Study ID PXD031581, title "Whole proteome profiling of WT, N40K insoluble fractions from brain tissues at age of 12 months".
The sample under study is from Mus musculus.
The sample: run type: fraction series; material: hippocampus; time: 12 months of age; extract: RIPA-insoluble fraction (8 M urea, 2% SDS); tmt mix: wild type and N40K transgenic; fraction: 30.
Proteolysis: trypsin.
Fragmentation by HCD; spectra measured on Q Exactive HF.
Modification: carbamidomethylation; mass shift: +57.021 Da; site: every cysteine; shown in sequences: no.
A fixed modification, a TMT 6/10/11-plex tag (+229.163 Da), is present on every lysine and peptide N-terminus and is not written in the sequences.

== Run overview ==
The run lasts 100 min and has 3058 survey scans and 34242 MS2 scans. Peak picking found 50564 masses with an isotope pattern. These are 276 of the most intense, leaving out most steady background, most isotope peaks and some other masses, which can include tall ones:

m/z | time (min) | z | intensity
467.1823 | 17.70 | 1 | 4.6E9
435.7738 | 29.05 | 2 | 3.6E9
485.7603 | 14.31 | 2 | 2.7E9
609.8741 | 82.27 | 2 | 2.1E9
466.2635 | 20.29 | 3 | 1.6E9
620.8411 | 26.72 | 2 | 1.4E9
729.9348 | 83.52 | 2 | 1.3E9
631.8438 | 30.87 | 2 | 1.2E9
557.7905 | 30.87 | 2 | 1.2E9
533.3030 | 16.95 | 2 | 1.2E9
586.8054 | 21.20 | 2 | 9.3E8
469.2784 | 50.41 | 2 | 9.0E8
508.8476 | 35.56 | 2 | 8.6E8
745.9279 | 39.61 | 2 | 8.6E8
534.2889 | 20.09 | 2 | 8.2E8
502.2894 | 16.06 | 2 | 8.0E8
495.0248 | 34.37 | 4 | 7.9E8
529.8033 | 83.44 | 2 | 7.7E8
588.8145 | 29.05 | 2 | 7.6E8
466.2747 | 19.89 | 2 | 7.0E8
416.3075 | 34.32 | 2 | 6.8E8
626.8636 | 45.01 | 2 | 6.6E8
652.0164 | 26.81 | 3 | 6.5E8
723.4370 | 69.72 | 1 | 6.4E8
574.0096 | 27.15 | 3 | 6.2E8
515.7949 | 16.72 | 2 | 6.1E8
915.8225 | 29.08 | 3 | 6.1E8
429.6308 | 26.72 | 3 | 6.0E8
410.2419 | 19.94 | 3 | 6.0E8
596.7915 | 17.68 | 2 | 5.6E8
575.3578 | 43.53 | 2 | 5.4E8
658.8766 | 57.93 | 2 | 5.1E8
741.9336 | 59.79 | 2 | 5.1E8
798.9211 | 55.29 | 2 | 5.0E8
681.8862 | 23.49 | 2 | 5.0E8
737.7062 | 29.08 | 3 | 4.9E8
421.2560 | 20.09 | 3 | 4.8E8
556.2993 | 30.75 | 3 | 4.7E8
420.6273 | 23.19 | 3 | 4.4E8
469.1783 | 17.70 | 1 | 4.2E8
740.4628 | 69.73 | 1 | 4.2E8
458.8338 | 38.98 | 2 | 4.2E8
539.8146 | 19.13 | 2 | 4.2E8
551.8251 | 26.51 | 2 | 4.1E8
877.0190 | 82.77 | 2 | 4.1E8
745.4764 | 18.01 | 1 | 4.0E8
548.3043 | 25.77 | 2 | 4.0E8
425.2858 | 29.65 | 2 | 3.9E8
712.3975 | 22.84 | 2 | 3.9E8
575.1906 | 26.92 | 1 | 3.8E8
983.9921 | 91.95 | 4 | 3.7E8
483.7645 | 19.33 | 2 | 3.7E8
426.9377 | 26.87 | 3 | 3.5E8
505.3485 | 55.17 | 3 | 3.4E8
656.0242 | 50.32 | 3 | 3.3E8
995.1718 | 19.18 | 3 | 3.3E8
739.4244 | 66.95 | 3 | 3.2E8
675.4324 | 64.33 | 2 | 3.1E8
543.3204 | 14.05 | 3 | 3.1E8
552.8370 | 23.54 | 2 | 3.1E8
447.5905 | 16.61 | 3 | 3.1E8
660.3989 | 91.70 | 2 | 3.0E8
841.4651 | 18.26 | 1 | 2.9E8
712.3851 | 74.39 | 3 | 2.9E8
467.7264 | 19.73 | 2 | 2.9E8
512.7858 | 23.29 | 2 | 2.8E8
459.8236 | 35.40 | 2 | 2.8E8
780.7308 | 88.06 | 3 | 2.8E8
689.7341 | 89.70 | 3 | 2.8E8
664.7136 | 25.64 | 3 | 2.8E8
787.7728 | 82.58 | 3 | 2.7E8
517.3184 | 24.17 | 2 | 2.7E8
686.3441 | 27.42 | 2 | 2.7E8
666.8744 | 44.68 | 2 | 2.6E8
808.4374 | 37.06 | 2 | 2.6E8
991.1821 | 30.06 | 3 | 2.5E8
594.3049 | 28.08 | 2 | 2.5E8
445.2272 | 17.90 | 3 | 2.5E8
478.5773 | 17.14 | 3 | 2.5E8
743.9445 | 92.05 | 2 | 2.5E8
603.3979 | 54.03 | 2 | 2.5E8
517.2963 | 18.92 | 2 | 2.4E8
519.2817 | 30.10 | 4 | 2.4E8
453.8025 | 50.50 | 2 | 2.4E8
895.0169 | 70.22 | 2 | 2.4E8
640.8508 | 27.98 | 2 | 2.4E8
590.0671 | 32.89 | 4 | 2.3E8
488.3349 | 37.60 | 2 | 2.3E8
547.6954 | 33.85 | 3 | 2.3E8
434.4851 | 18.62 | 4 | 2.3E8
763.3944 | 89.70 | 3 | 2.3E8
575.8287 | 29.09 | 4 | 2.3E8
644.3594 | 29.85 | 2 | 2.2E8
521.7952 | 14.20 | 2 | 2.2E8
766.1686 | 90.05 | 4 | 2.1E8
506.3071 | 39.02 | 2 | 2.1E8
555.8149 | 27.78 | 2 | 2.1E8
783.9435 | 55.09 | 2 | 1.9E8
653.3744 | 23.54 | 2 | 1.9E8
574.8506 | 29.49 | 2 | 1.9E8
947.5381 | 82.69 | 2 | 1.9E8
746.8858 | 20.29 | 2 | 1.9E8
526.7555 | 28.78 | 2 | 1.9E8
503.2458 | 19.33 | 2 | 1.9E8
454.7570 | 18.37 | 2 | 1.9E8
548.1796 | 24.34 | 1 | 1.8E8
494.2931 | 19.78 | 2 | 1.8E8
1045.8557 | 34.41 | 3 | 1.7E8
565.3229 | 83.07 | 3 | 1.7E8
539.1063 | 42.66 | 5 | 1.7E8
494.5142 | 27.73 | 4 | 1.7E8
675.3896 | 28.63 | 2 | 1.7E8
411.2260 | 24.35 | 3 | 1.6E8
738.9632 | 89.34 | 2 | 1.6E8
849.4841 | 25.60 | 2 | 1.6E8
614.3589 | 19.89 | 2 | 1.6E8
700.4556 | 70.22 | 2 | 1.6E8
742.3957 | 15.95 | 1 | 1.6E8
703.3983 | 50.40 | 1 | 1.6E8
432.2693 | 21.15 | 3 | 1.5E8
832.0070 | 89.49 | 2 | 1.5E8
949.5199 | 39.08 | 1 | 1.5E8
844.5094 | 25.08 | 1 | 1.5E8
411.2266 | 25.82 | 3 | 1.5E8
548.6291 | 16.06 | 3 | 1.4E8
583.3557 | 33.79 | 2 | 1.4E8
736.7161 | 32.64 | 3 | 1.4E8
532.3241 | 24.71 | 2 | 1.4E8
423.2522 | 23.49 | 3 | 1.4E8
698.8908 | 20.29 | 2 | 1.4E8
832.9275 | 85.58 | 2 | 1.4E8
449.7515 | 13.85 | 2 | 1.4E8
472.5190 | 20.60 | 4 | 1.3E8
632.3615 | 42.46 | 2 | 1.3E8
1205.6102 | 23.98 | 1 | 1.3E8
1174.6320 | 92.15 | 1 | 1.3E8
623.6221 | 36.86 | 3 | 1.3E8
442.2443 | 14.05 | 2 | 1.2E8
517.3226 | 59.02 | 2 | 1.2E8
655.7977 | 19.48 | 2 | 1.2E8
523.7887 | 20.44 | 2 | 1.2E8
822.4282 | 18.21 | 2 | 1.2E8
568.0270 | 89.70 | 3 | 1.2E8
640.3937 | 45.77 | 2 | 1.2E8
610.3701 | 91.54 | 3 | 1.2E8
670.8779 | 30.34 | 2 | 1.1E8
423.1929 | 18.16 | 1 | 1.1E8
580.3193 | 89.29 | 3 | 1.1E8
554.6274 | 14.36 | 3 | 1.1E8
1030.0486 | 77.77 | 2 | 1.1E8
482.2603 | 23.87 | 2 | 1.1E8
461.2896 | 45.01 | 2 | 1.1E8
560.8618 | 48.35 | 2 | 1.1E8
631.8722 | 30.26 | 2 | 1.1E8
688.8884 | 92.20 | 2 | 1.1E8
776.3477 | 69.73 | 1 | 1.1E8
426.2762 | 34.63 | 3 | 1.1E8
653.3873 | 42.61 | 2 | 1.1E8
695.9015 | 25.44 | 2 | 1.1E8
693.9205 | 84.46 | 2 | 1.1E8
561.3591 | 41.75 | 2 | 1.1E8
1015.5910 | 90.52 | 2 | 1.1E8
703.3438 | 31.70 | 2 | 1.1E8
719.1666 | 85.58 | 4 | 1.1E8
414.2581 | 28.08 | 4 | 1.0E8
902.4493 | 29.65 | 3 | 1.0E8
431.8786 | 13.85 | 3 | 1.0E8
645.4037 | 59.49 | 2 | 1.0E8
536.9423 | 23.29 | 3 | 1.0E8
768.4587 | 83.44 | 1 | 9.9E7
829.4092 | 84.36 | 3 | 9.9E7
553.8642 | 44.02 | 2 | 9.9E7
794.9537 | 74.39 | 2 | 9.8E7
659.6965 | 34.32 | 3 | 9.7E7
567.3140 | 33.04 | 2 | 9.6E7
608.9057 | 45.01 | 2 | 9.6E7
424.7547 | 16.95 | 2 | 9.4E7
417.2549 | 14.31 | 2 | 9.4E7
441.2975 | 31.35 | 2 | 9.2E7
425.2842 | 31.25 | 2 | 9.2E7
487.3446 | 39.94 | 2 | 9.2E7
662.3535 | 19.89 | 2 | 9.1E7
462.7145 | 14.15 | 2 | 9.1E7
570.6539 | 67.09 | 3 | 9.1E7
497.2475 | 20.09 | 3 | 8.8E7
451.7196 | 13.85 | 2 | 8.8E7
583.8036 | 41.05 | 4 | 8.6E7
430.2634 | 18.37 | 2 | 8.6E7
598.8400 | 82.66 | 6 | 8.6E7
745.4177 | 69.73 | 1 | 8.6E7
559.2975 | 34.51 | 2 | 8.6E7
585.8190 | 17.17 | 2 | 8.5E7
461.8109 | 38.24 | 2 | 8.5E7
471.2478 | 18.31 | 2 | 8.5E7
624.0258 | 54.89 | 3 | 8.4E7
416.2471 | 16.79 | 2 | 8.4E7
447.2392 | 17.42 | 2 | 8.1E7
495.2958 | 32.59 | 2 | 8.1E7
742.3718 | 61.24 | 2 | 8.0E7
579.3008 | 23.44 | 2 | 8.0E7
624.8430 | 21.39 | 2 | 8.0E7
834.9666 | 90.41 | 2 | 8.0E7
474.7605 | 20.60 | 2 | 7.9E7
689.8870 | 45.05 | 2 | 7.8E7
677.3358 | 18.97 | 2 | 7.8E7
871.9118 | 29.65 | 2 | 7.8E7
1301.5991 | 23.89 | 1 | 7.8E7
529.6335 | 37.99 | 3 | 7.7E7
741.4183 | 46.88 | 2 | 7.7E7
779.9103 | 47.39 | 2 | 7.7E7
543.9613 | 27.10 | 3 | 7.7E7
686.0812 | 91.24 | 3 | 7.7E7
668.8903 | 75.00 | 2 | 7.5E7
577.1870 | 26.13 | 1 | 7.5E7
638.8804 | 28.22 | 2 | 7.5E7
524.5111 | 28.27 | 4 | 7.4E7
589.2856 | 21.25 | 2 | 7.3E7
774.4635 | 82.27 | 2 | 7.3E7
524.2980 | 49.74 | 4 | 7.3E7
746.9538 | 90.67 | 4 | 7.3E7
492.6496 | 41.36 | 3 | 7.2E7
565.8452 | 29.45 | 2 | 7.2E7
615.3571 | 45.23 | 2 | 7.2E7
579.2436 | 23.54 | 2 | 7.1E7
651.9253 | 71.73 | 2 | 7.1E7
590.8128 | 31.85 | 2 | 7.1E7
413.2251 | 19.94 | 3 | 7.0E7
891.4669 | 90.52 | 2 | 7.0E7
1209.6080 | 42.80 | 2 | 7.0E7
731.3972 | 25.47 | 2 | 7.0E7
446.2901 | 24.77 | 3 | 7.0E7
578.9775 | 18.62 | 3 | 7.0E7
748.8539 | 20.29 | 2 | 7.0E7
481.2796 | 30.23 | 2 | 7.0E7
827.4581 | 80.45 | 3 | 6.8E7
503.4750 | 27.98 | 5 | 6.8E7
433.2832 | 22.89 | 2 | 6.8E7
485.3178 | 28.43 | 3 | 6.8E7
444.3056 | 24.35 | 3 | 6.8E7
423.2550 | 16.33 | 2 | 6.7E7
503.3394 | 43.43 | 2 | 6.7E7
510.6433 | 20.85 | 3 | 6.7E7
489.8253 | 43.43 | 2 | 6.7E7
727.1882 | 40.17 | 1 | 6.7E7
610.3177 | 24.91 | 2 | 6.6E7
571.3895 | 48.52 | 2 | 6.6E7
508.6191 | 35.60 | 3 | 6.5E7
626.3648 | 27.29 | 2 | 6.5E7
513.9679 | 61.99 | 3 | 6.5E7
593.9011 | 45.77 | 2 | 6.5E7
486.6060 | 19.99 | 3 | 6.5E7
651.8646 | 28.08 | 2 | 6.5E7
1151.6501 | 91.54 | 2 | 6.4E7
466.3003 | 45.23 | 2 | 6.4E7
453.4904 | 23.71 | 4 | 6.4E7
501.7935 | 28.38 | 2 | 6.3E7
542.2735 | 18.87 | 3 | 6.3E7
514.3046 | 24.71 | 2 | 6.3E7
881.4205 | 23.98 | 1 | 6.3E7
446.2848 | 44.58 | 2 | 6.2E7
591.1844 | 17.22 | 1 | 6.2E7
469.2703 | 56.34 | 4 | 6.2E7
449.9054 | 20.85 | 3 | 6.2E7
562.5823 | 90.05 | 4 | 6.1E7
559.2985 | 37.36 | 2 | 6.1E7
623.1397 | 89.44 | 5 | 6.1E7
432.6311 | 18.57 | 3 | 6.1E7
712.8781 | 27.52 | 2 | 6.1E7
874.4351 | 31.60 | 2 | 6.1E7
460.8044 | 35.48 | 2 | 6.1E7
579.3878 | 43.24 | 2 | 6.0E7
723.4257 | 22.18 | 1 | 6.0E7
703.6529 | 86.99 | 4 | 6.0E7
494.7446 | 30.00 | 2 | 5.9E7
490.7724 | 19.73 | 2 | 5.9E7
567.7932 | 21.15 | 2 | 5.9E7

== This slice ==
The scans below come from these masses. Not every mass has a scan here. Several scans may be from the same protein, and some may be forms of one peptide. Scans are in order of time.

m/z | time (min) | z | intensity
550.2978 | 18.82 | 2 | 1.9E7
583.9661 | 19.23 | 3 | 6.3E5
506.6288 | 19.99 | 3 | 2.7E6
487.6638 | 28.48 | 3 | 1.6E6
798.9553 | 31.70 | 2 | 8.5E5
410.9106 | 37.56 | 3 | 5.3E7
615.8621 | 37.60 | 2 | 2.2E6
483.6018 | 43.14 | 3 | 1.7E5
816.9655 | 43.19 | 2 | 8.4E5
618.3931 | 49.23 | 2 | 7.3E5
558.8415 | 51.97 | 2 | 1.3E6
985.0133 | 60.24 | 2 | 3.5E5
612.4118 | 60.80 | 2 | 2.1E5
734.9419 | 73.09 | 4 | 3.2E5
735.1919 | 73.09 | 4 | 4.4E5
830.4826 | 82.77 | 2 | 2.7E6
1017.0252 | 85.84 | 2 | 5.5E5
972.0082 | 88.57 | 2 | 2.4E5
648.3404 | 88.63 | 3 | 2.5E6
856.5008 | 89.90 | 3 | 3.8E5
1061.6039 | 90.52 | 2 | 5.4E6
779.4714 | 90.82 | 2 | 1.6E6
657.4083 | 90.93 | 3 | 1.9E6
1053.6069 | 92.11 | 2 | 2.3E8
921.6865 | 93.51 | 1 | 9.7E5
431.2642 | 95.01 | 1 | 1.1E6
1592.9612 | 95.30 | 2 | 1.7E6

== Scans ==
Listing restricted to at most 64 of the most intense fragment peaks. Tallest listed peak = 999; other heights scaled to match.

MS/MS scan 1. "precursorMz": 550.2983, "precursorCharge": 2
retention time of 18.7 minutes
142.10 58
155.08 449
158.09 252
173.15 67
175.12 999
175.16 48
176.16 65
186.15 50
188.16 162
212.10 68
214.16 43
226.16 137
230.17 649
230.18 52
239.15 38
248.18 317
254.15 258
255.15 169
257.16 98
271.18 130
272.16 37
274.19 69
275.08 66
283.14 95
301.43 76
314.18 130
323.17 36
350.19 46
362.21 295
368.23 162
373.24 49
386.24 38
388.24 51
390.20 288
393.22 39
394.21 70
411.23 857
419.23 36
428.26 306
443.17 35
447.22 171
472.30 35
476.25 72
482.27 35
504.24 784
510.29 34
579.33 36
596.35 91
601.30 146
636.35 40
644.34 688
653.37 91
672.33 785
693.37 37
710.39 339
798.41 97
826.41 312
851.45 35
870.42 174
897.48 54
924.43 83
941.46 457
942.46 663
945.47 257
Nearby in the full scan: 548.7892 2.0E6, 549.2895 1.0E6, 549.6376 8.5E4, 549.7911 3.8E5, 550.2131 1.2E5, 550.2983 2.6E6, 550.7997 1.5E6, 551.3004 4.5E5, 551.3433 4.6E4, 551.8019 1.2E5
Peptide matches:
#1 CGGPAPGVR, 0.99
Protein: Neurocan core protein (Ncan, P55066)
Ion assignments: 175.12 = y1, 274.19 = y2, 428.26 = y4, 596.35 = y6, 653.37 = y7, 710.39 = y8, 390.20 = b1, 447.22 = b2, 504.24 = b3, 601.30 = b4, 672.33 = b5, 826.41 = b7, 158.09 = y1-NH3, 257.16 = y2-NH3, 314.18 = y3-NH3, 411.23 = y4-NH3, 482.27 = y5-NH3, 579.33 = y6-NH3, 636.35 = y7-NH3, 693.37 = y8-NH3, 362.21 = a1, 419.23 = a2, 476.25 = a3, 644.34 = a5, 798.41 = a7, 155.08 = internal GP, 212.10 = internal GGP, 254.15 = internal PGV, 283.14 = internal GGPA, 323.17 = internal GPAP, 230.17 = whole tag

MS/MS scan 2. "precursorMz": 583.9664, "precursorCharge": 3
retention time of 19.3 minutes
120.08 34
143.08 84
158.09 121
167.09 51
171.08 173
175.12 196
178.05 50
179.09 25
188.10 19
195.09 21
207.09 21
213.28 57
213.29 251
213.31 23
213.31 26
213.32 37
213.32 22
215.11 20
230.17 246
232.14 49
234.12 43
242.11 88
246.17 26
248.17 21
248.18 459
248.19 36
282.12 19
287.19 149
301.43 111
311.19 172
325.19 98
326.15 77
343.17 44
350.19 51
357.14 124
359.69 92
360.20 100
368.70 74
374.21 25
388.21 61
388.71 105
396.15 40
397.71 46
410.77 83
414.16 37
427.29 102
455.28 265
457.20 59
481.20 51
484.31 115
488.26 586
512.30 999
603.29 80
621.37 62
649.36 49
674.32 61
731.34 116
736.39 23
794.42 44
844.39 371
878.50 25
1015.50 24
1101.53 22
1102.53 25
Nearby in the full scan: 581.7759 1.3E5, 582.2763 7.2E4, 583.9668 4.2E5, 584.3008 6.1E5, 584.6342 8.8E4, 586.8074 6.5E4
Peptide matches:
#1 GPAGHSGLP(+15.99)GADGAQGR, 0.90
Protein: Collagen type V alpha 3 chain (Col5a3, Q9JLI2)
Ion assignments: 175.12 = y1, 232.14 = y2, 360.20 = y3, 488.26 = y5, 603.29 = y6, 674.32 = y7, 731.34 = y8, 844.39 = y9, 1101.53 = y12, 287.19 = b1, 455.28 = b3, 512.30 = b4, 649.36 = b5, 325.19 = b5++, 736.39 = b6, 368.70 = b6++, 158.09 = y1-NH3, 215.11 = y2-NH3, 343.17 = y3-NH3, 359.69 = b6-H2O++, 388.21 = b7-H2O++, 427.29 = a3, 484.31 = a4, 621.37 = a5, 143.08 = internal P(+15.99)G-CO, 167.09 = internal GH-CO, 171.08 = internal P(+15.99)G, 195.09 = internal GH, 242.11 = internal P(+15.99)GA, 282.12 = internal GHS, 357.14 = internal P(+15.99)GAD, 414.16 = internal P(+15.99)GADG, 230.17 = whole tag, 1102.53 = y12 iso1

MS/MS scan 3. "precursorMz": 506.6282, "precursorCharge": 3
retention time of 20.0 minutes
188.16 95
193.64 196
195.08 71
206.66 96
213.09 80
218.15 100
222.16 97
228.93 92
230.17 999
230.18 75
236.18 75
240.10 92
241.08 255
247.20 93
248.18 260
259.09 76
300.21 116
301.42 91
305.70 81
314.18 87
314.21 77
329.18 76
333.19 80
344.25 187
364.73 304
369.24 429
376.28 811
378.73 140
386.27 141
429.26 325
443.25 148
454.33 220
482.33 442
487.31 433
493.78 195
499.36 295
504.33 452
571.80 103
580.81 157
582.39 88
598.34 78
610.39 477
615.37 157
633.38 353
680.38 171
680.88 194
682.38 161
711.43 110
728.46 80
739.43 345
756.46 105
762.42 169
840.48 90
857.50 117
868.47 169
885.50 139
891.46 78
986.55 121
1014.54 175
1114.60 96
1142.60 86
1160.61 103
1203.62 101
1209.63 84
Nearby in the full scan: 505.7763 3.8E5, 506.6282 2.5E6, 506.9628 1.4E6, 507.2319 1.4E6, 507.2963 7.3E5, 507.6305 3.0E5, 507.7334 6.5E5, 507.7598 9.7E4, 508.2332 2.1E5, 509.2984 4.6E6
Peptide matches:
#1 RLQEEEQK, 0.95
Protein: Vang-like protein 2 (Vangl2, Q91ZD4)
Ion assignments: 376.28 = y1, 504.33 = y2, 633.38 = y3, 762.42 = y4, 891.46 = y5, 386.27 = b1, 193.64 = b1++, 499.36 = b2, 314.21 = b3++, 756.46 = b4, 378.73 = b4++, 885.50 = b5, 443.25 = b5++, 1014.54 = b6, 1142.60 = b7, 571.80 = b7++, 487.31 = y2-NH3, 615.37 = y3-H2O, 482.33 = b2-NH3, 610.39 = b3-NH3, 305.70 = b3-NH3++, 739.43 = b4-NH3, 868.47 = b5-NH3, 728.46 = a4, 857.50 = a5, 986.55 = a6, 1114.60 = a7, 241.08 = internal EE-H2O, 259.09 = internal EE, 230.17 = whole tag

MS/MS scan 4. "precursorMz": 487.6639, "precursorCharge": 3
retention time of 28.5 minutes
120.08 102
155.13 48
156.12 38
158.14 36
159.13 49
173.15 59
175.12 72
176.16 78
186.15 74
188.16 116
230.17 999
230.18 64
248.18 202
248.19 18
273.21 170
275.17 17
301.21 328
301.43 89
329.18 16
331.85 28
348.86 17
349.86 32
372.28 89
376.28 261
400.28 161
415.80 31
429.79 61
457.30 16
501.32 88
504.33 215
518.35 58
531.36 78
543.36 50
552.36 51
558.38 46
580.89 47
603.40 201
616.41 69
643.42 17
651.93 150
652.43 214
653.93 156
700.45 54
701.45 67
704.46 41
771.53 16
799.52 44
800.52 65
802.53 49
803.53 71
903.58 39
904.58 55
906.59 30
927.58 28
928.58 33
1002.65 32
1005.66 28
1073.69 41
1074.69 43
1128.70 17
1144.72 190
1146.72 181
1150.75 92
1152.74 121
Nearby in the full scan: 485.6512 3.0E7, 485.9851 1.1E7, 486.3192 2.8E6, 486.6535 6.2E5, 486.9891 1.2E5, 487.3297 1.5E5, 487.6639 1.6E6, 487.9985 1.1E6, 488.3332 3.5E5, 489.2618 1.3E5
Peptide matches:
#1 AVTKVQK, 0.99
Protein: Histone H2B type 2-B (H2bc18, Q64525)
Ion assignments: 376.28 = y1, 504.33 = y2, 603.40 = y3, 531.36 = y5++, 580.89 = y6++, 301.21 = b1, 400.28 = b2, 501.32 = b3, 429.79 = b4++, 543.36 = b6++, 273.21 = a1, 372.28 = a2, 558.38 = internal VTK, 230.17 = whole tag

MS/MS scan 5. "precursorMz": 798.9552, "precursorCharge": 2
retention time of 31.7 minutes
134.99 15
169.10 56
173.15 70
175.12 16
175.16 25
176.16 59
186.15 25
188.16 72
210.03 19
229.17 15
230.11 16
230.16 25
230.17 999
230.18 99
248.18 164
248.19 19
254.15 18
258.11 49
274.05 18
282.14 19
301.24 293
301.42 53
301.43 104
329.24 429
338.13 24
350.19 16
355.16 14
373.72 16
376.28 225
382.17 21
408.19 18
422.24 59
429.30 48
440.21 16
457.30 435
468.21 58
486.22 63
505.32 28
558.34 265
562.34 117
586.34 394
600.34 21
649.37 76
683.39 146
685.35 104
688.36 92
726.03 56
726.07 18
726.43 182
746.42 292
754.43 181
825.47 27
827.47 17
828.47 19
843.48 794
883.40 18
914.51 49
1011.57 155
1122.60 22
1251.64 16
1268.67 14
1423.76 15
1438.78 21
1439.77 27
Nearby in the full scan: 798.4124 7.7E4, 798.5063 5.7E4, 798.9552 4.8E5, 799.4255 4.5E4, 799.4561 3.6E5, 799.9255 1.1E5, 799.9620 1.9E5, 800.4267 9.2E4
Peptide matches:
#1 VQEPAPPSGEK, 0.99
Protein: Genetic suppressor element 1 (Gse1, Q3U3C9)
Ion assignments: 376.28 = y1, 505.32 = y2, 562.34 = y3, 649.37 = y4, 746.42 = y5, 373.72 = y5++, 843.48 = y6, 422.24 = y6++, 914.51 = y7, 1011.57 = y8, 1268.67 = y10, 329.24 = b1, 457.30 = b2, 586.34 = b3, 683.39 = b4, 754.43 = b5, 825.47 = y6-H2O, 1122.60 = y9-H2O, 1251.64 = y10-NH3, 301.24 = a1, 429.30 = a2, 558.34 = a3, 726.43 = a5, 169.10 = internal PA, 230.11 = internal QE-CO, 258.11 = internal QE, 282.14 = internal PPS, 355.16 = internal QEP, 468.21 = internal PPSGE, 230.17 = whole tag

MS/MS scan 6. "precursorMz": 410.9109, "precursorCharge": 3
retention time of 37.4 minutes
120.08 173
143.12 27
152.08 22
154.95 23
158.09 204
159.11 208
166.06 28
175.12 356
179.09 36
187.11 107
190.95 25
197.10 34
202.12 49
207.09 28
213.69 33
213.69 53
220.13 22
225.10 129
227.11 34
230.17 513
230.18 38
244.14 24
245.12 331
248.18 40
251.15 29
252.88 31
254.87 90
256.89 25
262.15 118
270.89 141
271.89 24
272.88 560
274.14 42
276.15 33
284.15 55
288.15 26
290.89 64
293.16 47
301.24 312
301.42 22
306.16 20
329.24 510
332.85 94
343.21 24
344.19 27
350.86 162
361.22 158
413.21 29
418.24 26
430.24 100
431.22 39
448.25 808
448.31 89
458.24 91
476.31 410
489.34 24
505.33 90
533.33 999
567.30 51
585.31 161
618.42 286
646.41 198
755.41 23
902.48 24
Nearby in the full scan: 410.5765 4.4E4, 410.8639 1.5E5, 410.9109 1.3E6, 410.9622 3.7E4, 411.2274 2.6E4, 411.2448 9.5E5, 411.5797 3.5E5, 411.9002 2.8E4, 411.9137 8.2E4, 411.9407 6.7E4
Peptide matches:
#1 VFGLHSVSR, 0.99
Protein: Dihydropyrimidinase-related protein 1 (Crmp1, P97427)
Ion assignments: 175.12 = y1, 262.15 = y2, 361.22 = y3, 448.25 = y4, 585.31 = y5, 293.16 = y5++, 755.41 = y7, 902.48 = y8, 329.24 = b1, 476.31 = b2, 533.33 = b3, 646.41 = b4, 158.09 = y1-NH3, 244.14 = y2-H2O, 245.12 = y2-NH3, 343.21 = y3-H2O, 344.19 = y3-NH3, 430.24 = y4-H2O, 431.22 = y4-NH3, 567.30 = y5-H2O, 284.15 = y5-H2O++, 301.24 = a1, 448.31 = a2, 505.33 = a3, 618.42 = a4, 159.11 = internal SV-CO, 187.11 = internal SV, 197.10 = internal HS-CO, 207.09 = internal HS-H2O, 225.10 = internal HS, 251.15 = internal LH, 274.14 = internal SVS, 120.08 = Imm-F, 230.17 = whole tag

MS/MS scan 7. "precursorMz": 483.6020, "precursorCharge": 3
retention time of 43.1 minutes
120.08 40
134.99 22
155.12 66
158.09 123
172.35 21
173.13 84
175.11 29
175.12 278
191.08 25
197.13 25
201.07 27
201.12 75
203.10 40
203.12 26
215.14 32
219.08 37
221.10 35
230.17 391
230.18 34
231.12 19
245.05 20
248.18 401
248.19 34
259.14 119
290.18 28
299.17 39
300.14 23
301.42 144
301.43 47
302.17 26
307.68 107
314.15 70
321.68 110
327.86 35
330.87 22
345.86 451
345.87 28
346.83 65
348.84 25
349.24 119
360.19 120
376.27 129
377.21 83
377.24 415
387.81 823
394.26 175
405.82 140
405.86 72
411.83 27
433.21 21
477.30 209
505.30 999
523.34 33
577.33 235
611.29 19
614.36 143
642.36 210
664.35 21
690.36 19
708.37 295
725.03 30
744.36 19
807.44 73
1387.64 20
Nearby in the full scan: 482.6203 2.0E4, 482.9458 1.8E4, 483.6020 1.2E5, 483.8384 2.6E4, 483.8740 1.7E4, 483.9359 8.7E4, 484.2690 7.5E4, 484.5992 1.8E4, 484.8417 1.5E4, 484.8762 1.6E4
Peptide matches:
#1 FQHVMSITTR, 0.99
Protein: Magnesium transporter MRS2 homolog, mitochondrial (Mrs2, Q5NCE8)
Ion assignments: 175.12 = y1, 377.21 = y3, 577.33 = y5, 708.37 = y6, 807.44 = y7, 377.24 = b1, 505.30 = b2, 642.36 = b3, 321.68 = b3++, 158.09 = y1-NH3, 259.14 = y2-NH3, 360.19 = y3-NH3, 690.36 = y6-H2O, 349.24 = a1, 477.30 = a2, 614.36 = a3, 173.13 = internal SI-CO, 175.11 = internal TT-CO, 191.08 = internal MS-CO, 197.13 = internal IT-H2O, 201.07 = internal MS-H2O, 201.12 = internal SI, 203.10 = internal TT, 203.12 = internal VM-CO, 215.14 = internal IT, 219.08 = internal MS, 231.12 = internal VM, 302.17 = internal SIT, 433.21 = internal MSIT, 120.08 = Imm-F, 230.17 = whole tag

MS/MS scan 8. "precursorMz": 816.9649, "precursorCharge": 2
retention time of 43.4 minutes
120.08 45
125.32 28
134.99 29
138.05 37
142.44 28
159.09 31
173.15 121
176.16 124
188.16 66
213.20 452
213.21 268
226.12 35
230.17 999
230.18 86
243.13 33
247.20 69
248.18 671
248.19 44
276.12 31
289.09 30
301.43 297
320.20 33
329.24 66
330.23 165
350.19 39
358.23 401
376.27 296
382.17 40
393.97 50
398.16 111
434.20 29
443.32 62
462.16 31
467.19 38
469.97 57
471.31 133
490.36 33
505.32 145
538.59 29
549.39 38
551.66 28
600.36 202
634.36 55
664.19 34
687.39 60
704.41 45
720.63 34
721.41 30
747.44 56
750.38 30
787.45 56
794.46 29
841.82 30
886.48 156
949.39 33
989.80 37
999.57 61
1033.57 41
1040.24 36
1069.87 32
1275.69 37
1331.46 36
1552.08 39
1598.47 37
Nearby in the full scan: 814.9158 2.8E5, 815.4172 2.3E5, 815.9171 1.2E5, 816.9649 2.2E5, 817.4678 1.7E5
Peptide matches:
#1 QLESQALEEK, 0.99
Protein: Methionine aminopeptidase 2 (Metap2, O08663)
Ion assignments: 376.27 = y1, 505.32 = y2, 634.36 = y3, 747.44 = y4, 1033.57 = y7, 1275.69 = y9, 358.23 = b1, 471.31 = b2, 600.36 = b3, 687.39 = b4, 886.48 = b6, 999.57 = b7, 330.23 = a1, 443.32 = a2, 230.17 = whole tag

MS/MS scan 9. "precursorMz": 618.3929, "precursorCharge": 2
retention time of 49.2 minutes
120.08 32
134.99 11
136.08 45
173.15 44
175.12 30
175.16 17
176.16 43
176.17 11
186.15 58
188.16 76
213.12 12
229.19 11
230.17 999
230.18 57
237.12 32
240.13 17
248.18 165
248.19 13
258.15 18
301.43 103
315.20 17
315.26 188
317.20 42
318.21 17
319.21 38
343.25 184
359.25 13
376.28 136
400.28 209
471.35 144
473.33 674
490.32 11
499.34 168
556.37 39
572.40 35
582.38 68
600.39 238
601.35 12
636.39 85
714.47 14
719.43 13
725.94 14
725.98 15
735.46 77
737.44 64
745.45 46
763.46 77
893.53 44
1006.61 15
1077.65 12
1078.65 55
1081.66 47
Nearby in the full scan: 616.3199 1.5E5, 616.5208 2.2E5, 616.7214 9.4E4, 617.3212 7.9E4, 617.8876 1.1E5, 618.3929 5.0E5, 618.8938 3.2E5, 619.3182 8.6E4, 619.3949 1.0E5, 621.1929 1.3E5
Peptide matches:
#1 LGVTYPK, 0.99
Protein: E3 ubiquitin-protein ligase TRIM65 (Trim65, Q8BFW4) (or a close relative)
Ion assignments: 376.28 = y1, 473.33 = y2, 636.39 = y3, 737.44 = y4, 893.53 = y6, 343.25 = b1, 400.28 = b2, 499.34 = b3, 600.39 = b4, 763.46 = b5, 359.25 = y1-NH3, 719.43 = y4-H2O, 582.38 = b4-H2O, 745.45 = b5-H2O, 315.26 = a1, 471.35 = a3, 572.40 = a4, 735.46 = a5, 240.13 = internal GVT-H2O, 258.15 = internal GVT, 136.08 = Imm-Y, 230.17 = whole tag

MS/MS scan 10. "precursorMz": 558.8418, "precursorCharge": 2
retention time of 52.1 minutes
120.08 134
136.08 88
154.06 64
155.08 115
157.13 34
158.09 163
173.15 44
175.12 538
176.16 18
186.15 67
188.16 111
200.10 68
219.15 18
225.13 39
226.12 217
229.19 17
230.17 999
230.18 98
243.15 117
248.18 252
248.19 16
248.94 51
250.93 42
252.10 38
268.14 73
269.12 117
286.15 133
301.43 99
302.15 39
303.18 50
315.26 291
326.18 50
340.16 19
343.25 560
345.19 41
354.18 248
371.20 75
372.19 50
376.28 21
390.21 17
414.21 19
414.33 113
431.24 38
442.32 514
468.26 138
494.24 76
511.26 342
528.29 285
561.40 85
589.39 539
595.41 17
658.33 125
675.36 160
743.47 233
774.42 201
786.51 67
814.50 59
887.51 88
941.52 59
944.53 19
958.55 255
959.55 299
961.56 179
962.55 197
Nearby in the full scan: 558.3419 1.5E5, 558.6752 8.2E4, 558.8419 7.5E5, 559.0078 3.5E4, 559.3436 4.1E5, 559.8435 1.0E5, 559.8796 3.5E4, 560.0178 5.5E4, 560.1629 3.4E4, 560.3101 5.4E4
Peptide matches:
#1 LVFPGAQR, 0.99
Protein: U3 small nucleolar ribonucleoprotein protein IMP4 (Imp4, Q8VHZ7)
Ion assignments: 175.12 = y1, 303.18 = y2, 431.24 = y4, 528.29 = y5, 675.36 = y6, 774.42 = y7, 343.25 = b1, 442.32 = b2, 589.39 = b3, 743.47 = b5, 814.50 = b6, 158.09 = y1-NH3, 286.15 = y2-NH3, 414.21 = y4-NH3, 511.26 = y5-NH3, 658.33 = y6-NH3, 315.26 = a1, 414.33 = a2, 561.40 = a3, 786.51 = a6, 155.08 = internal PG, 200.10 = internal AQ, 226.12 = internal PGA, 302.15 = internal FPG, 354.18 = internal PGAQ, 120.08 = Imm-F, 230.17 = whole tag

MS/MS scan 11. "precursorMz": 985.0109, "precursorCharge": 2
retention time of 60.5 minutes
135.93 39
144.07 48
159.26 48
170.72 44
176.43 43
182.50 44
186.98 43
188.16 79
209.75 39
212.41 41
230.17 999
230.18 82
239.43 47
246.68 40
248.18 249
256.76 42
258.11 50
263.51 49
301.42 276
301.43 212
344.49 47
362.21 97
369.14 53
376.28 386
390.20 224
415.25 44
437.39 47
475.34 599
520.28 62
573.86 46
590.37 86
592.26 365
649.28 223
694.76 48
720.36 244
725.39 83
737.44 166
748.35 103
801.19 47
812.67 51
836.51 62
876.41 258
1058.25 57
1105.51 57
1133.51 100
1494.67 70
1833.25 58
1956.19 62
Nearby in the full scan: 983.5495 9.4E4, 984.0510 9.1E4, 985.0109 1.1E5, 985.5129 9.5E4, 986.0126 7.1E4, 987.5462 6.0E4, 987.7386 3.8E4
Peptide matches:
#1 CSN(+0.98)GVQQEVFDVK, 0.98
Protein: Formin-2 (Fmn2, Q9JL04)
Ion assignments: 376.28 = y1, 475.34 = y2, 590.37 = y3, 737.44 = y4, 836.51 = y5, 390.20 = b1, 592.26 = b3, 649.28 = b4, 748.35 = b5, 876.41 = b6, 1133.51 = b8, 1494.67 = b11, 362.21 = a1, 720.36 = a5, 1105.51 = a8, 258.11 = internal QE, 230.17 = whole tag

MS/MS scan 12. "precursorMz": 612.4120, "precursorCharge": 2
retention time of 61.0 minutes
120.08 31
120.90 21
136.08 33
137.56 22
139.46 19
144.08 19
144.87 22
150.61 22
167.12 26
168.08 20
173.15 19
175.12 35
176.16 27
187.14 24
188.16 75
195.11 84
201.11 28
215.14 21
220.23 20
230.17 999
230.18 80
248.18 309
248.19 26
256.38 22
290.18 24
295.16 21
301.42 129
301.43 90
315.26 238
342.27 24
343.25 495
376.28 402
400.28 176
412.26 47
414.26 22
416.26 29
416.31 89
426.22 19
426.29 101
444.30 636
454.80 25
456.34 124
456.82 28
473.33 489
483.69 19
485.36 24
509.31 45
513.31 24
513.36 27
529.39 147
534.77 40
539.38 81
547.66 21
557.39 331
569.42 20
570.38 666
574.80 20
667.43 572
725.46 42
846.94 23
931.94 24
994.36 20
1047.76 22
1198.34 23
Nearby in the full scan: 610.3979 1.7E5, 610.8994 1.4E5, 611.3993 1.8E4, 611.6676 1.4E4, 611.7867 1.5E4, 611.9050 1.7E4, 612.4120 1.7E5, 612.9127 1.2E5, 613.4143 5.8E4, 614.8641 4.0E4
Peptide matches:
#1 LTLPPPK, 0.98
Protein: Formin-2 (Fmn2, Q9JL04) (or a close relative)
Ion assignments: 376.28 = y1, 473.33 = y2, 570.38 = y3, 667.43 = y4, 343.25 = b1, 444.30 = b2, 557.39 = b3, 426.29 = b2-H2O, 539.38 = b3-H2O, 315.26 = a1, 416.31 = a2, 529.39 = a3, 167.12 = internal PP-CO, 187.14 = internal TL-CO, 195.11 = internal PP, 215.14 = internal TL, 230.17 = whole tag

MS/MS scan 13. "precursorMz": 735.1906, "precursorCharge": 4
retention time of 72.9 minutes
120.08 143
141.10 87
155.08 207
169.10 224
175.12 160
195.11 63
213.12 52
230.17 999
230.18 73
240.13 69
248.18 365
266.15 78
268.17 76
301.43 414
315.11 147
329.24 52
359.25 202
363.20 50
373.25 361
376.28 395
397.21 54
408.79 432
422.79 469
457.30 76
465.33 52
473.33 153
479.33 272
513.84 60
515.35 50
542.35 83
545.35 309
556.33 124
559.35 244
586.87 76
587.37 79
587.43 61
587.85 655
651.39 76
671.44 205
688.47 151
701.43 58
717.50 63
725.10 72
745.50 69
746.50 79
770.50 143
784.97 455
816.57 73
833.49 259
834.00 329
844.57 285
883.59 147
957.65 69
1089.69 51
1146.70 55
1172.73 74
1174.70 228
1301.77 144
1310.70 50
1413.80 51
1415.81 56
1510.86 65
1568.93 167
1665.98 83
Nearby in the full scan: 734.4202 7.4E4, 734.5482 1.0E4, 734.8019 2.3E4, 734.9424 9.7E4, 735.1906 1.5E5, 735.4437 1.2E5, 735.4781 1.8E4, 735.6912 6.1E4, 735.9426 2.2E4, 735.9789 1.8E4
Peptide matches:
#1 KGTVLCGPPPAVENASLVGVRK with an M+1 precursor, 0.99
Protein: Neurocan core protein (Ncan, P55066)
Ion assignments: 376.28 = y1, 688.47 = y4, 1172.73 = y9, 586.87 = y9++, 1301.77 = y10, 651.39 = y10++, 1568.93 = y13, 784.97 = y13++, 1665.98 = y14, 833.49 = y14++, 587.43 = b1, 745.50 = b3, 373.25 = b3++, 844.57 = b4, 422.79 = b4++, 957.65 = b5, 479.33 = b5++, 559.35 = b6++, 1174.70 = b7, 587.85 = b7++, 515.35 = y2-NH3, 671.44 = y4-NH3, 770.50 = y5-NH3, 883.59 = y6-NH3, 717.50 = a3, 816.57 = a4, 1146.70 = a7, 141.10 = internal PA-CO, 155.08 = internal GP, 169.10 = internal PA, 195.11 = internal PP, 266.15 = internal PPA, 268.17 = internal PAV, 315.11 = internal CGP, 363.20 = internal PPPA, 397.21 = internal PAVE, 230.17 = whole tag, 587.37 = y9++ iso1, 746.50 = b3 iso1, 834.00 = y14++ iso1

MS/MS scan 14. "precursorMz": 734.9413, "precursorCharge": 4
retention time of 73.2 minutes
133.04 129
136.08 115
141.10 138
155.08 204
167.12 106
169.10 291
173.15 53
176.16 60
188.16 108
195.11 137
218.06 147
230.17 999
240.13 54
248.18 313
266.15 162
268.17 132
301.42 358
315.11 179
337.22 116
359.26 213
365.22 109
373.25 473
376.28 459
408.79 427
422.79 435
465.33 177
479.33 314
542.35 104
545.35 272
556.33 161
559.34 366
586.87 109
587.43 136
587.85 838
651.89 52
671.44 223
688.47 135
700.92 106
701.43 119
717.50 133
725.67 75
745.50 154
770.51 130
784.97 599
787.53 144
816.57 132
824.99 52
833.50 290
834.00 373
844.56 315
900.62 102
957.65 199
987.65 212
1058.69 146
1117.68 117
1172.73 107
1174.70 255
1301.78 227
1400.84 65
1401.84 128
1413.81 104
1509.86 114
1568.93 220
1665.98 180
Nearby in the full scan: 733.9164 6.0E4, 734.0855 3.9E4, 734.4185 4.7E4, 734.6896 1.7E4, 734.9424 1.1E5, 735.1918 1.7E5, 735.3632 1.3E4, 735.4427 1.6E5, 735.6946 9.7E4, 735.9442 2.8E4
Peptide matches:
#1 KGTVLCGPPPAVENASLVGVRK, 0.99
Protein: Neurocan core protein (Ncan, P55066)
Ion assignments: 376.28 = y1, 688.47 = y4, 787.53 = y5, 900.62 = y6, 987.65 = y7, 1058.69 = y8, 1172.73 = y9, 586.87 = y9++, 1301.78 = y10, 1400.84 = y11, 700.92 = y11++, 1568.93 = y13, 784.97 = y13++, 1665.98 = y14, 833.50 = y14++, 587.43 = b1, 745.50 = b3, 373.25 = b3++, 844.56 = b4, 422.79 = b4++, 957.65 = b5, 479.33 = b5++, 1117.68 = b6, 559.34 = b6++, 1174.70 = b7, 587.85 = b7++, 671.44 = y4-NH3, 770.51 = y5-NH3, 824.99 = y14-NH3++, 717.50 = a3, 816.57 = a4, 141.10 = internal PA-CO, 155.08 = internal GP, 167.12 = internal PP-CO, 169.10 = internal PA, 195.11 = internal PP, 218.06 = internal CG, 266.15 = internal PPA, 268.17 = internal PAV, 315.11 = internal CGP, 365.22 = internal PPAV, 133.04 = Imm-C(cam), 230.17 = whole tag, 701.43 = y11++ iso1, 834.00 = y14++ iso1

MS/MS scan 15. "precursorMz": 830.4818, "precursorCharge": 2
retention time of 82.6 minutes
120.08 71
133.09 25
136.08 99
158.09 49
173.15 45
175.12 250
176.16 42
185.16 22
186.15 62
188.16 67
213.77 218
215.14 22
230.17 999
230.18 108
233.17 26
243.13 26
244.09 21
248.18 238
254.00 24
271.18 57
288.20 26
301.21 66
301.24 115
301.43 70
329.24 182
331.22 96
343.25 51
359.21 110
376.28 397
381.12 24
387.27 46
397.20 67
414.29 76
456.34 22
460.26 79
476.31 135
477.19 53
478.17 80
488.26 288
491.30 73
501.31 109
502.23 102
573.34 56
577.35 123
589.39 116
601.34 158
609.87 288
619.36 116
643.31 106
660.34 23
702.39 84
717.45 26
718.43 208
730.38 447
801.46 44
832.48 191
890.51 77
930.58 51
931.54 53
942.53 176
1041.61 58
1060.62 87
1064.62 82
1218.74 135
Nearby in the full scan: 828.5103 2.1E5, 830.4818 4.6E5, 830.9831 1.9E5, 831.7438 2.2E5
Peptide matches:
#1 EELEVLVQDK, 0.99
Protein: Dihydropyrimidinase-related protein 1 (Crmp1, P97427)
Ion assignments: 376.28 = y1, 491.30 = y2, 619.36 = y3, 718.43 = y4, 930.58 = y6, 359.21 = b1, 488.26 = b2, 601.34 = b3, 730.38 = b4, 942.53 = b6, 1041.61 = b7, 331.22 = a1, 460.26 = a2, 573.34 = a3, 702.39 = a4, 230.17 = whole tag

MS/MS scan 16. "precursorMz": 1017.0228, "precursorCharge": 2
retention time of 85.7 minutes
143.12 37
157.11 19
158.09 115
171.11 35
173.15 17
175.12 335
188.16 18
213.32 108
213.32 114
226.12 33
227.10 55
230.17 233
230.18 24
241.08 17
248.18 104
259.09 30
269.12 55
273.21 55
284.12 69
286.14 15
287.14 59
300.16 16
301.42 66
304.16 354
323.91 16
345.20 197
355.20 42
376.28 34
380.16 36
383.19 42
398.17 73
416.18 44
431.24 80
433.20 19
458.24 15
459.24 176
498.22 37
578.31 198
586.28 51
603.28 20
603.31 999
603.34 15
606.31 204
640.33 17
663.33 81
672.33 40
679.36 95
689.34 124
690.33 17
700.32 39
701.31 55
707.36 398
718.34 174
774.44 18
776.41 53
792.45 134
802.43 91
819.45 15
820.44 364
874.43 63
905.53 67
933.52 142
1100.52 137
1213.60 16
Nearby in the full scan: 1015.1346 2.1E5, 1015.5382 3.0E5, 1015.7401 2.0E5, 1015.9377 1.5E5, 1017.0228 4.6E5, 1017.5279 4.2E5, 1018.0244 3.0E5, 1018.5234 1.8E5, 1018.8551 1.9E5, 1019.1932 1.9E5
Peptide matches:
#1 DNFTLIPEGVN(+0.98)GIEER, 0.99
Protein: Dihydropyrimidinase-related protein 1 (Crmp1, P97427) (or a close relative)
Ion assignments: 175.12 = y1, 304.16 = y2, 433.20 = y3, 603.31 = y5, 718.34 = y6, 874.43 = y8, 1100.52 = y10, 1213.60 = y11, 345.20 = b1, 459.24 = b2, 606.31 = b3, 707.36 = b4, 820.44 = b5, 933.52 = b6, 157.11 = y1-H2O, 158.09 = y1-NH3, 287.14 = y2-NH3, 416.18 = y3-NH3, 586.28 = y5-NH3, 700.32 = y6-H2O, 701.31 = y6-NH3, 689.34 = b4-H2O, 690.33 = b4-NH3, 802.43 = b5-H2O, 431.24 = a2, 578.31 = a3, 679.36 = a4, 792.45 = a5, 905.53 = a6, 143.12 = internal GI-CO, 171.11 = internal GI, 227.10 = internal PE, 241.08 = internal EE-H2O, 259.09 = internal EE, 284.12 = internal PEG, 286.14 = internal EGV, 300.16 = internal GIE, 383.19 = internal PEGV, 498.22 = internal PEGVN(+0.98), 230.17 = whole tag

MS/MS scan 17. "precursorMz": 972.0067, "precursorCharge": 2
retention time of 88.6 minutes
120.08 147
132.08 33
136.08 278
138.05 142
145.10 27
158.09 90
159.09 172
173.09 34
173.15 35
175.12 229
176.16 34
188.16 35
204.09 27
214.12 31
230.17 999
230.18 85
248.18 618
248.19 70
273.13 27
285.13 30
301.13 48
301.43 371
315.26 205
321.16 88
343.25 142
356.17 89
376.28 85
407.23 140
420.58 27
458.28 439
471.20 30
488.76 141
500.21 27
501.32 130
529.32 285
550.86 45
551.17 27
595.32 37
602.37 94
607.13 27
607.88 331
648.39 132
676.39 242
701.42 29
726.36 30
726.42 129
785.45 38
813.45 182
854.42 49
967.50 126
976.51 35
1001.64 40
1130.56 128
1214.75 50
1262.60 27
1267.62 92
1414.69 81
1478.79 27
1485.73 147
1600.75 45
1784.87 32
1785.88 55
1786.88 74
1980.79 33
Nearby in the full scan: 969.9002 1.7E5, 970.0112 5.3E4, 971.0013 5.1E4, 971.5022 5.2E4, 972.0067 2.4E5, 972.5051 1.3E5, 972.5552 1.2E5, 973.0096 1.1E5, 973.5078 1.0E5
Peptide matches:
#1 IDAFHYIQMGTVYR, 0.99
Protein: 5'-nucleotidase domain-containing protein 3 (Nt5dc3, Q3UHB1)
Ion assignments: 175.12 = y1, 595.32 = y5, 726.36 = y6, 854.42 = y7, 967.50 = y8, 1130.56 = y9, 1267.62 = y10, 1414.69 = y11, 1485.73 = y12, 1600.75 = y13, 343.25 = b1, 458.28 = b2, 529.32 = b3, 676.39 = b4, 813.45 = b5, 976.51 = b6, 158.09 = y1-NH3, 321.16 = y2-NH3, 315.26 = a1, 501.32 = a3, 648.39 = a4, 785.45 = a5, 273.13 = internal HY-CO, 285.13 = internal FH, 301.13 = internal HY, 356.17 = internal AFH, 471.20 = internal DAFH, 120.08 = Imm-F, 136.08 = Imm-Y, 230.17 = whole tag

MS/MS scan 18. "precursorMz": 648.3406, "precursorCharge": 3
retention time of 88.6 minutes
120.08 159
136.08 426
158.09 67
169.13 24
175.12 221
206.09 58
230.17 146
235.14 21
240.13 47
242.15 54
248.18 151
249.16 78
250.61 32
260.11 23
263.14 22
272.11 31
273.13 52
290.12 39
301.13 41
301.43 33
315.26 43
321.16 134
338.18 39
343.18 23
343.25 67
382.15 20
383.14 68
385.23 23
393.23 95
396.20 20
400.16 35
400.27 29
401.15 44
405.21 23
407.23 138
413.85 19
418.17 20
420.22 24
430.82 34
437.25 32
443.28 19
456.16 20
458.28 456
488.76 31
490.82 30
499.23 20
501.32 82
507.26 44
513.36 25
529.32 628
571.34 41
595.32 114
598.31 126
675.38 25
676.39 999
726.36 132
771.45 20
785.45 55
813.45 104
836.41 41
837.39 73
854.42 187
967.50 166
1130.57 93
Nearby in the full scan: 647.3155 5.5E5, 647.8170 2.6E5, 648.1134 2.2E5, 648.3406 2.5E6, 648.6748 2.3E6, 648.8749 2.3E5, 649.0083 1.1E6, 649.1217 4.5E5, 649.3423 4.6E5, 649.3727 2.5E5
Same neutral mass as scan 17, in a different charge state and at about the same time. The peaks in common include scan 17's b4, b5, y1, y5, y6, y7, y8 and y9.
Peptide matches:
#1 IDAFHYIQMGTVYR, 0.99
Protein: 5'-nucleotidase domain-containing protein 3 (Nt5dc3, Q3UHB1)
Ion assignments: 175.12 = y1, 338.18 = y2, 437.25 = y3, 595.32 = y5, 726.36 = y6, 854.42 = y7, 967.50 = y8, 1130.57 = y9, 343.25 = b1, 458.28 = b2, 529.32 = b3, 676.39 = b4, 813.45 = b5, 407.23 = b5++, 488.76 = b6++, 158.09 = y1-NH3, 321.16 = y2-NH3, 420.22 = y3-NH3, 836.41 = y7-H2O, 837.39 = y7-NH3, 315.26 = a1, 501.32 = a3, 785.45 = a5, 235.14 = internal VY-CO, 242.15 = internal IQ, 260.11 = internal QM, 263.14 = internal VY, 272.11 = internal MGT-H2O, 273.13 = internal HY-CO, 290.12 = internal MGT, 301.13 = internal HY, 405.21 = internal YIQ, 418.17 = internal QMGT, 120.08 = Imm-F, 136.08 = Imm-Y, 230.17 = whole tag

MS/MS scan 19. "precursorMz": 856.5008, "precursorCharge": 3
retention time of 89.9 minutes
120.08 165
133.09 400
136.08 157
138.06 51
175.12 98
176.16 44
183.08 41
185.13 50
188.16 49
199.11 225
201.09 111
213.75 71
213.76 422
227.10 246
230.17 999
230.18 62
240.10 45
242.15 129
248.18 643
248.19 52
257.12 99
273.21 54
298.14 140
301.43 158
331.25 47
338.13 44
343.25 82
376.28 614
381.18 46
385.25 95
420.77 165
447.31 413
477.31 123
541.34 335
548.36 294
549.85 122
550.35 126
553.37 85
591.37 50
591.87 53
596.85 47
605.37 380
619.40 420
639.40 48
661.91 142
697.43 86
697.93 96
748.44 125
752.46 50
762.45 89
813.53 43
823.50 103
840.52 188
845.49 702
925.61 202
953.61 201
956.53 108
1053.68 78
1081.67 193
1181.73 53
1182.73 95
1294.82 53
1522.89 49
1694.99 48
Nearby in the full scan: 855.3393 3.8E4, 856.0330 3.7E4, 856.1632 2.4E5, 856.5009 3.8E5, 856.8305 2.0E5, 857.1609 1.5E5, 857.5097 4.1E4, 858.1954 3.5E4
Peptide matches:
#1 RALQAAIQQLAEAQPEATAK with an M+1 precursor, 0.99
Protein: Stalled ribosome sensor GCN1 (Gcn1, E9PVA8)
Ion assignments: 376.28 = y1, 447.31 = y2, 548.36 = y3, 619.40 = y4, 748.44 = y5, 845.49 = y6, 385.25 = b5++, 840.52 = b6, 420.77 = b6++, 953.61 = b7, 477.31 = b7++, 1081.67 = b8, 541.34 = b8++, 605.37 = b9++, 661.91 = b10++, 697.43 = b11++, 1522.89 = b12, 956.53 = y7-NH3, 553.37 = b3-NH3, 752.46 = b5-NH3, 823.50 = b6-NH3, 596.85 = b9-NH3++, 925.61 = a7, 1053.68 = a8, 183.08 = internal AE-H2O, 185.13 = internal AL, 199.11 = internal PE-CO, 201.09 = internal AE, 227.10 = internal PE, 242.15 = internal LQ, 257.12 = internal QQ, 298.14 = internal PEA, 230.17 = whole tag, 697.93 = b11++ iso1

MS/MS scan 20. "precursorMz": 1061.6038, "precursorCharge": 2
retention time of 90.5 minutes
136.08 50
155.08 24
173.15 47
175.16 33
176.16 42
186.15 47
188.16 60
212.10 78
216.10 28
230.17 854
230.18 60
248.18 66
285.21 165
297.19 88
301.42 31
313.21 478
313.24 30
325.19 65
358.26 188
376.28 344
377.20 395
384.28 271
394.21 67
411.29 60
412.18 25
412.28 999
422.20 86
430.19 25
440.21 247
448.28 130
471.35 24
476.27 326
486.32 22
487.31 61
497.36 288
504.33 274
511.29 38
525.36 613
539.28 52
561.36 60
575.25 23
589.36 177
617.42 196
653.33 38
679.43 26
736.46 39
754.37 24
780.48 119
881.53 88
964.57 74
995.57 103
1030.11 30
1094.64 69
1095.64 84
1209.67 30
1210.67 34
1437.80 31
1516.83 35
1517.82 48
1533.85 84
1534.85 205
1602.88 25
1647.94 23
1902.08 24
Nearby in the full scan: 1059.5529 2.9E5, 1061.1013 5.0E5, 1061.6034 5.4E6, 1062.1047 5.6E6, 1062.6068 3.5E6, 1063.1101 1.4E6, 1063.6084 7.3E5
Peptide matches:
#1 M(+15.99)VIPGGIDVNTYLQK, 0.99
Protein: Dihydropyrimidinase-related protein 1 (Crmp1, P97427)
Ion assignments: 376.28 = y1, 504.33 = y2, 617.42 = y3, 780.48 = y4, 881.53 = y5, 995.57 = y6, 1094.64 = y7, 1209.67 = y8, 1533.85 = y12, 377.20 = b1, 476.27 = b2, 589.36 = b3, 358.26 = y1-H2O, 486.32 = y2-H2O, 487.31 = y2-NH3, 1516.83 = y12-NH3, 412.28 = b2-CH4SO, 525.36 = b3-CH4SO, 679.43 = b5-CH4SO, 736.46 = b6-CH4SO, 964.57 = b8-CH4SO, 448.28 = a2, 561.36 = a3, 212.10 = internal PGG, 325.19 = internal IPGG, 430.19 = internal DVNT, 440.21 = internal PGGID, 539.28 = internal PGGIDV, 136.08 = Imm-Y, 230.17 = whole tag, 1095.64 = y7 iso1, 1210.67 = y8 iso1, 1517.82 = y12-NH3 iso1

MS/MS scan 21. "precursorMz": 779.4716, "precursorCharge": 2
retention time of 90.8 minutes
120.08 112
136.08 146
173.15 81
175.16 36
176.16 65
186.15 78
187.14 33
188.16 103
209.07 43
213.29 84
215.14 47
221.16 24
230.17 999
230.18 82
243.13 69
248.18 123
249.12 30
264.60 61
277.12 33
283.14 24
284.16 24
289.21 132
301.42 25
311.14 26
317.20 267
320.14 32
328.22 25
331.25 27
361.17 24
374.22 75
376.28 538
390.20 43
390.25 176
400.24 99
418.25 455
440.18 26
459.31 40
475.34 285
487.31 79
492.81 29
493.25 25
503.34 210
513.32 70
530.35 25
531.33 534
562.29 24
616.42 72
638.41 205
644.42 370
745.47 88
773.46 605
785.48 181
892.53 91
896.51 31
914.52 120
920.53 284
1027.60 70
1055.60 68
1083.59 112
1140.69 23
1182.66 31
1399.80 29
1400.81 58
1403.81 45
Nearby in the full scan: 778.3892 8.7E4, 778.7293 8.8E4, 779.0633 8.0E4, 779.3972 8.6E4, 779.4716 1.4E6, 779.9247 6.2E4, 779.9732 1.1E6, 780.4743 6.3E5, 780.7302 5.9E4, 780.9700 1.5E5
Peptide matches:
#1 STLLEFYVK, 0.99
Protein: Stalled ribosome sensor GCN1 (Gcn1, E9PVA8)
Ion assignments: 376.28 = y1, 475.34 = y2, 638.41 = y3, 785.48 = y4, 914.52 = y5, 1027.60 = y6, 1140.69 = y7, 317.20 = b1, 418.25 = b2, 531.33 = b3, 644.42 = b4, 773.46 = b5, 920.53 = b6, 1083.59 = b7, 1182.66 = b8, 896.51 = y5-H2O, 400.24 = b2-H2O, 513.32 = b3-H2O, 289.21 = a1, 390.25 = a2, 503.34 = a3, 616.42 = a4, 745.47 = a5, 892.53 = a6, 1055.60 = a7, 187.14 = internal TL-CO, 215.14 = internal TL, 243.13 = internal LE, 249.12 = internal EF-CO, 277.12 = internal EF, 283.14 = internal FY-CO, 311.14 = internal FY, 328.22 = internal TLL, 390.20 = internal LEF, 440.18 = internal EFY, 120.08 = Imm-F, 136.08 = Imm-Y, 230.17 = whole tag

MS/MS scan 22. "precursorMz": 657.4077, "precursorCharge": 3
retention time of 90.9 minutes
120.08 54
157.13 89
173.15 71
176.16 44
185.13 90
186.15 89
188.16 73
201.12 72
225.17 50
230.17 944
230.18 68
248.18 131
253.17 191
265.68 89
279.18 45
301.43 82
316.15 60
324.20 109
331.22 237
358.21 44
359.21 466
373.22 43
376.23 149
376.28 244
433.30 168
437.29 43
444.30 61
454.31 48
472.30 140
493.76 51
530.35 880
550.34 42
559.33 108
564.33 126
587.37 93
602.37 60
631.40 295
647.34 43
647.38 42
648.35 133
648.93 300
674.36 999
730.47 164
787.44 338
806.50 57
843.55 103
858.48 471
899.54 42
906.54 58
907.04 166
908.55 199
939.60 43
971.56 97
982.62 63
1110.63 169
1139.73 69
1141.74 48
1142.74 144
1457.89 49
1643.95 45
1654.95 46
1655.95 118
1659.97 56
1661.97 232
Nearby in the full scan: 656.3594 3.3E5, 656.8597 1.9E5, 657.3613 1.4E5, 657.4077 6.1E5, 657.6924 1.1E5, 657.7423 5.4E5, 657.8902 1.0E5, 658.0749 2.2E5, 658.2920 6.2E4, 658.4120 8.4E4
Peptide matches:
#1 ELSDIALRIVTPGK, 0.99
Protein: Fructose-bisphosphate aldolase C (Aldoc, P05063)
Ion assignments: 376.28 = y1, 433.30 = y2, 530.35 = y3, 265.68 = y3++, 631.40 = y4, 730.47 = y5, 843.55 = y6, 648.93 = y10++, 806.50 = y13++, 359.21 = b1, 472.30 = b2, 559.33 = b3, 674.36 = b4, 787.44 = b5, 858.48 = b6, 971.56 = b7, 564.33 = b8++, 982.62 = y7-NH3, 1110.63 = b8-NH3, 331.22 = a1, 444.30 = a2, 157.13 = internal IA-CO, 185.13 = internal IA, 201.12 = internal LS, 316.15 = internal LSD, 454.31 = internal IALR, 230.17 = whole tag

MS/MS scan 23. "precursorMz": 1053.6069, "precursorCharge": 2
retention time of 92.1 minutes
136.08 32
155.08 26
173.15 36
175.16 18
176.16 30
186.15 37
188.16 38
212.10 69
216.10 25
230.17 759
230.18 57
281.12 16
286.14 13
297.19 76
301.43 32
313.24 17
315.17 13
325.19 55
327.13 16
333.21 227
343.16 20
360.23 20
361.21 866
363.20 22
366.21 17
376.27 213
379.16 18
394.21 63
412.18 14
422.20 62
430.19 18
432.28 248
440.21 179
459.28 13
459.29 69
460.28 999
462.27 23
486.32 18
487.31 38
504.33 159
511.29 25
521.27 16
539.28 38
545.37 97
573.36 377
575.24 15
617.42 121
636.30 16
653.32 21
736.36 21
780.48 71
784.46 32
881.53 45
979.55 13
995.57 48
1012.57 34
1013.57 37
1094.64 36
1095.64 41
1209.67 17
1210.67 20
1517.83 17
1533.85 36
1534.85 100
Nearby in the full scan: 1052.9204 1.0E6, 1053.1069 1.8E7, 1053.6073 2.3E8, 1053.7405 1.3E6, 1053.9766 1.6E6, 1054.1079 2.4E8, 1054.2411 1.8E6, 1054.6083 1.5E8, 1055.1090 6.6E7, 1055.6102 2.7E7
Relative to scan 20, this peptide measures about 15.99 Da lighter. Recurring here: scan 20's y2, y3, y4, y5, y6, y7, y8 and y12. Shifted by that mass: that scan's b1 to 361.21, b2 to 460.28, b3 to 573.36.
Peptide matches:
#1 MVIPGGIDVNTYLQK, 0.99
Protein: Dihydropyrimidinase-related protein 1 (Crmp1, P97427)
Ion assignments: 376.27 = y1, 504.33 = y2, 617.42 = y3, 780.48 = y4, 881.53 = y5, 995.57 = y6, 1094.64 = y7, 1209.67 = y8, 1533.85 = y12, 361.21 = b1, 460.28 = b2, 573.36 = b3, 784.46 = b6, 1012.57 = b8, 486.32 = y2-H2O, 487.31 = y2-NH3, 333.21 = a1, 432.28 = a2, 545.37 = a3, 155.08 = internal PG, 212.10 = internal PGG, 216.10 = internal NT, 286.14 = internal GID, 315.17 = internal VNT, 325.19 = internal IPGG, 343.16 = internal GGID, 379.16 = internal NTY, 430.19 = internal DVNT, 440.21 = internal PGGID, 539.28 = internal PGGIDV, 136.08 = Imm-Y, 230.17 = whole tag, 1013.57 = b8 iso1, 1095.64 = y7 iso1, 1210.67 = y8 iso1

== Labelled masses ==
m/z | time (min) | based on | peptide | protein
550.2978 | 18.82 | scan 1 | CGGPAPGVR | Ncan
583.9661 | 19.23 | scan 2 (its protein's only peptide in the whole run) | GPAGHSGLP(+15.99)GADGAQGR | Col5a3 (rests on one peptide)
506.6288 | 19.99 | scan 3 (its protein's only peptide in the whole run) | RLQEEEQK | Vangl2 (rests on one peptide)
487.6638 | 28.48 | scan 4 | AVTKVQK | H2bc18
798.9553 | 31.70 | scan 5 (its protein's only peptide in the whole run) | VQEPAPPSGEK | Gse1 (rests on one peptide)
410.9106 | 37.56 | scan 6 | VFGLHSVSR | Crmp1
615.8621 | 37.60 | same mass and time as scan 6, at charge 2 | VFGLHSVSR | Crmp1
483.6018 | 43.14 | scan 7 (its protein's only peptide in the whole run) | FQHVMSITTR | Mrs2 (rests on one peptide)
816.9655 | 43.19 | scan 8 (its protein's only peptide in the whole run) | QLESQALEEK | Metap2 (rests on one peptide)
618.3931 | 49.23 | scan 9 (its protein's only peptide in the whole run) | LGVTYPK | Trim65 (or a close relative) (rests on one peptide)
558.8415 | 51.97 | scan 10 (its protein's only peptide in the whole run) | LVFPGAQR | Imp4 (rests on one peptide)
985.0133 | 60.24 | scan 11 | CSN(+0.98)GVQQEVFDVK | Fmn2
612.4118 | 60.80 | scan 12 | LTLPPPK | Fmn2 (or a close relative)
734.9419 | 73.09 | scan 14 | KGTVLCGPPPAVENASLVGVRK | Ncan
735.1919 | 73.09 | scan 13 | KGTVLCGPPPAVENASLVGVRK with an M+1 precursor | Ncan
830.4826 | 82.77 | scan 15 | EELEVLVQDK | Crmp1
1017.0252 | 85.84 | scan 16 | DNFTLIPEGVN(+0.98)GIEER | Crmp1 (or a close relative)
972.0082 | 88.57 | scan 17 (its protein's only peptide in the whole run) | IDAFHYIQMGTVYR | Nt5dc3 (rests on one peptide)
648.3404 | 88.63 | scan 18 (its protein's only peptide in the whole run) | IDAFHYIQMGTVYR | Nt5dc3 (rests on one peptide)
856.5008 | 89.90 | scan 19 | RALQAAIQQLAEAQPEATAK with an M+1 precursor | Gcn1
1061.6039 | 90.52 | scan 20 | M(+15.99)VIPGGIDVNTYLQK | Crmp1
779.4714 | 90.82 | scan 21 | STLLEFYVK | Gcn1
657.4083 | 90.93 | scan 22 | ELSDIALRIVTPGK | Aldoc
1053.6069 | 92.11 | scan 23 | MVIPGGIDVNTYLQK | Crmp1
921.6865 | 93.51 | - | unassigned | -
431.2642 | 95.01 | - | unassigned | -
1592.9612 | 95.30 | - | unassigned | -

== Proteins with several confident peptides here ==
- Scans 1, 13 and 14: 2 peptides of Neurocan core protein (Ncan, P55066). These scans cover residues 324-332 and 1162-1183 of its 1268 residues.
- Scans 6, 15, 16, 20 and 23: 4 peptides of Dihydropyrimidinase-related protein 1 (Crmp1, P97427). These scans cover residues 64-78, 150-159, 346-361 and 488-496 of its 572 residues. 1 of the peptides could also come from a close relative.
- Scans 11 and 12: 2 peptides of Formin-2 (Fmn2, Q9JL04). These scans cover residues 633-645 and 732-738 of its 1578 residues. 1 of the peptides could also come from a close relative.
- Scans 19 and 21: 2 peptides of Stalled ribosome sensor GCN1 (Gcn1, E9PVA8). These scans cover residues 68-87 and 221-229 of its 2671 residues.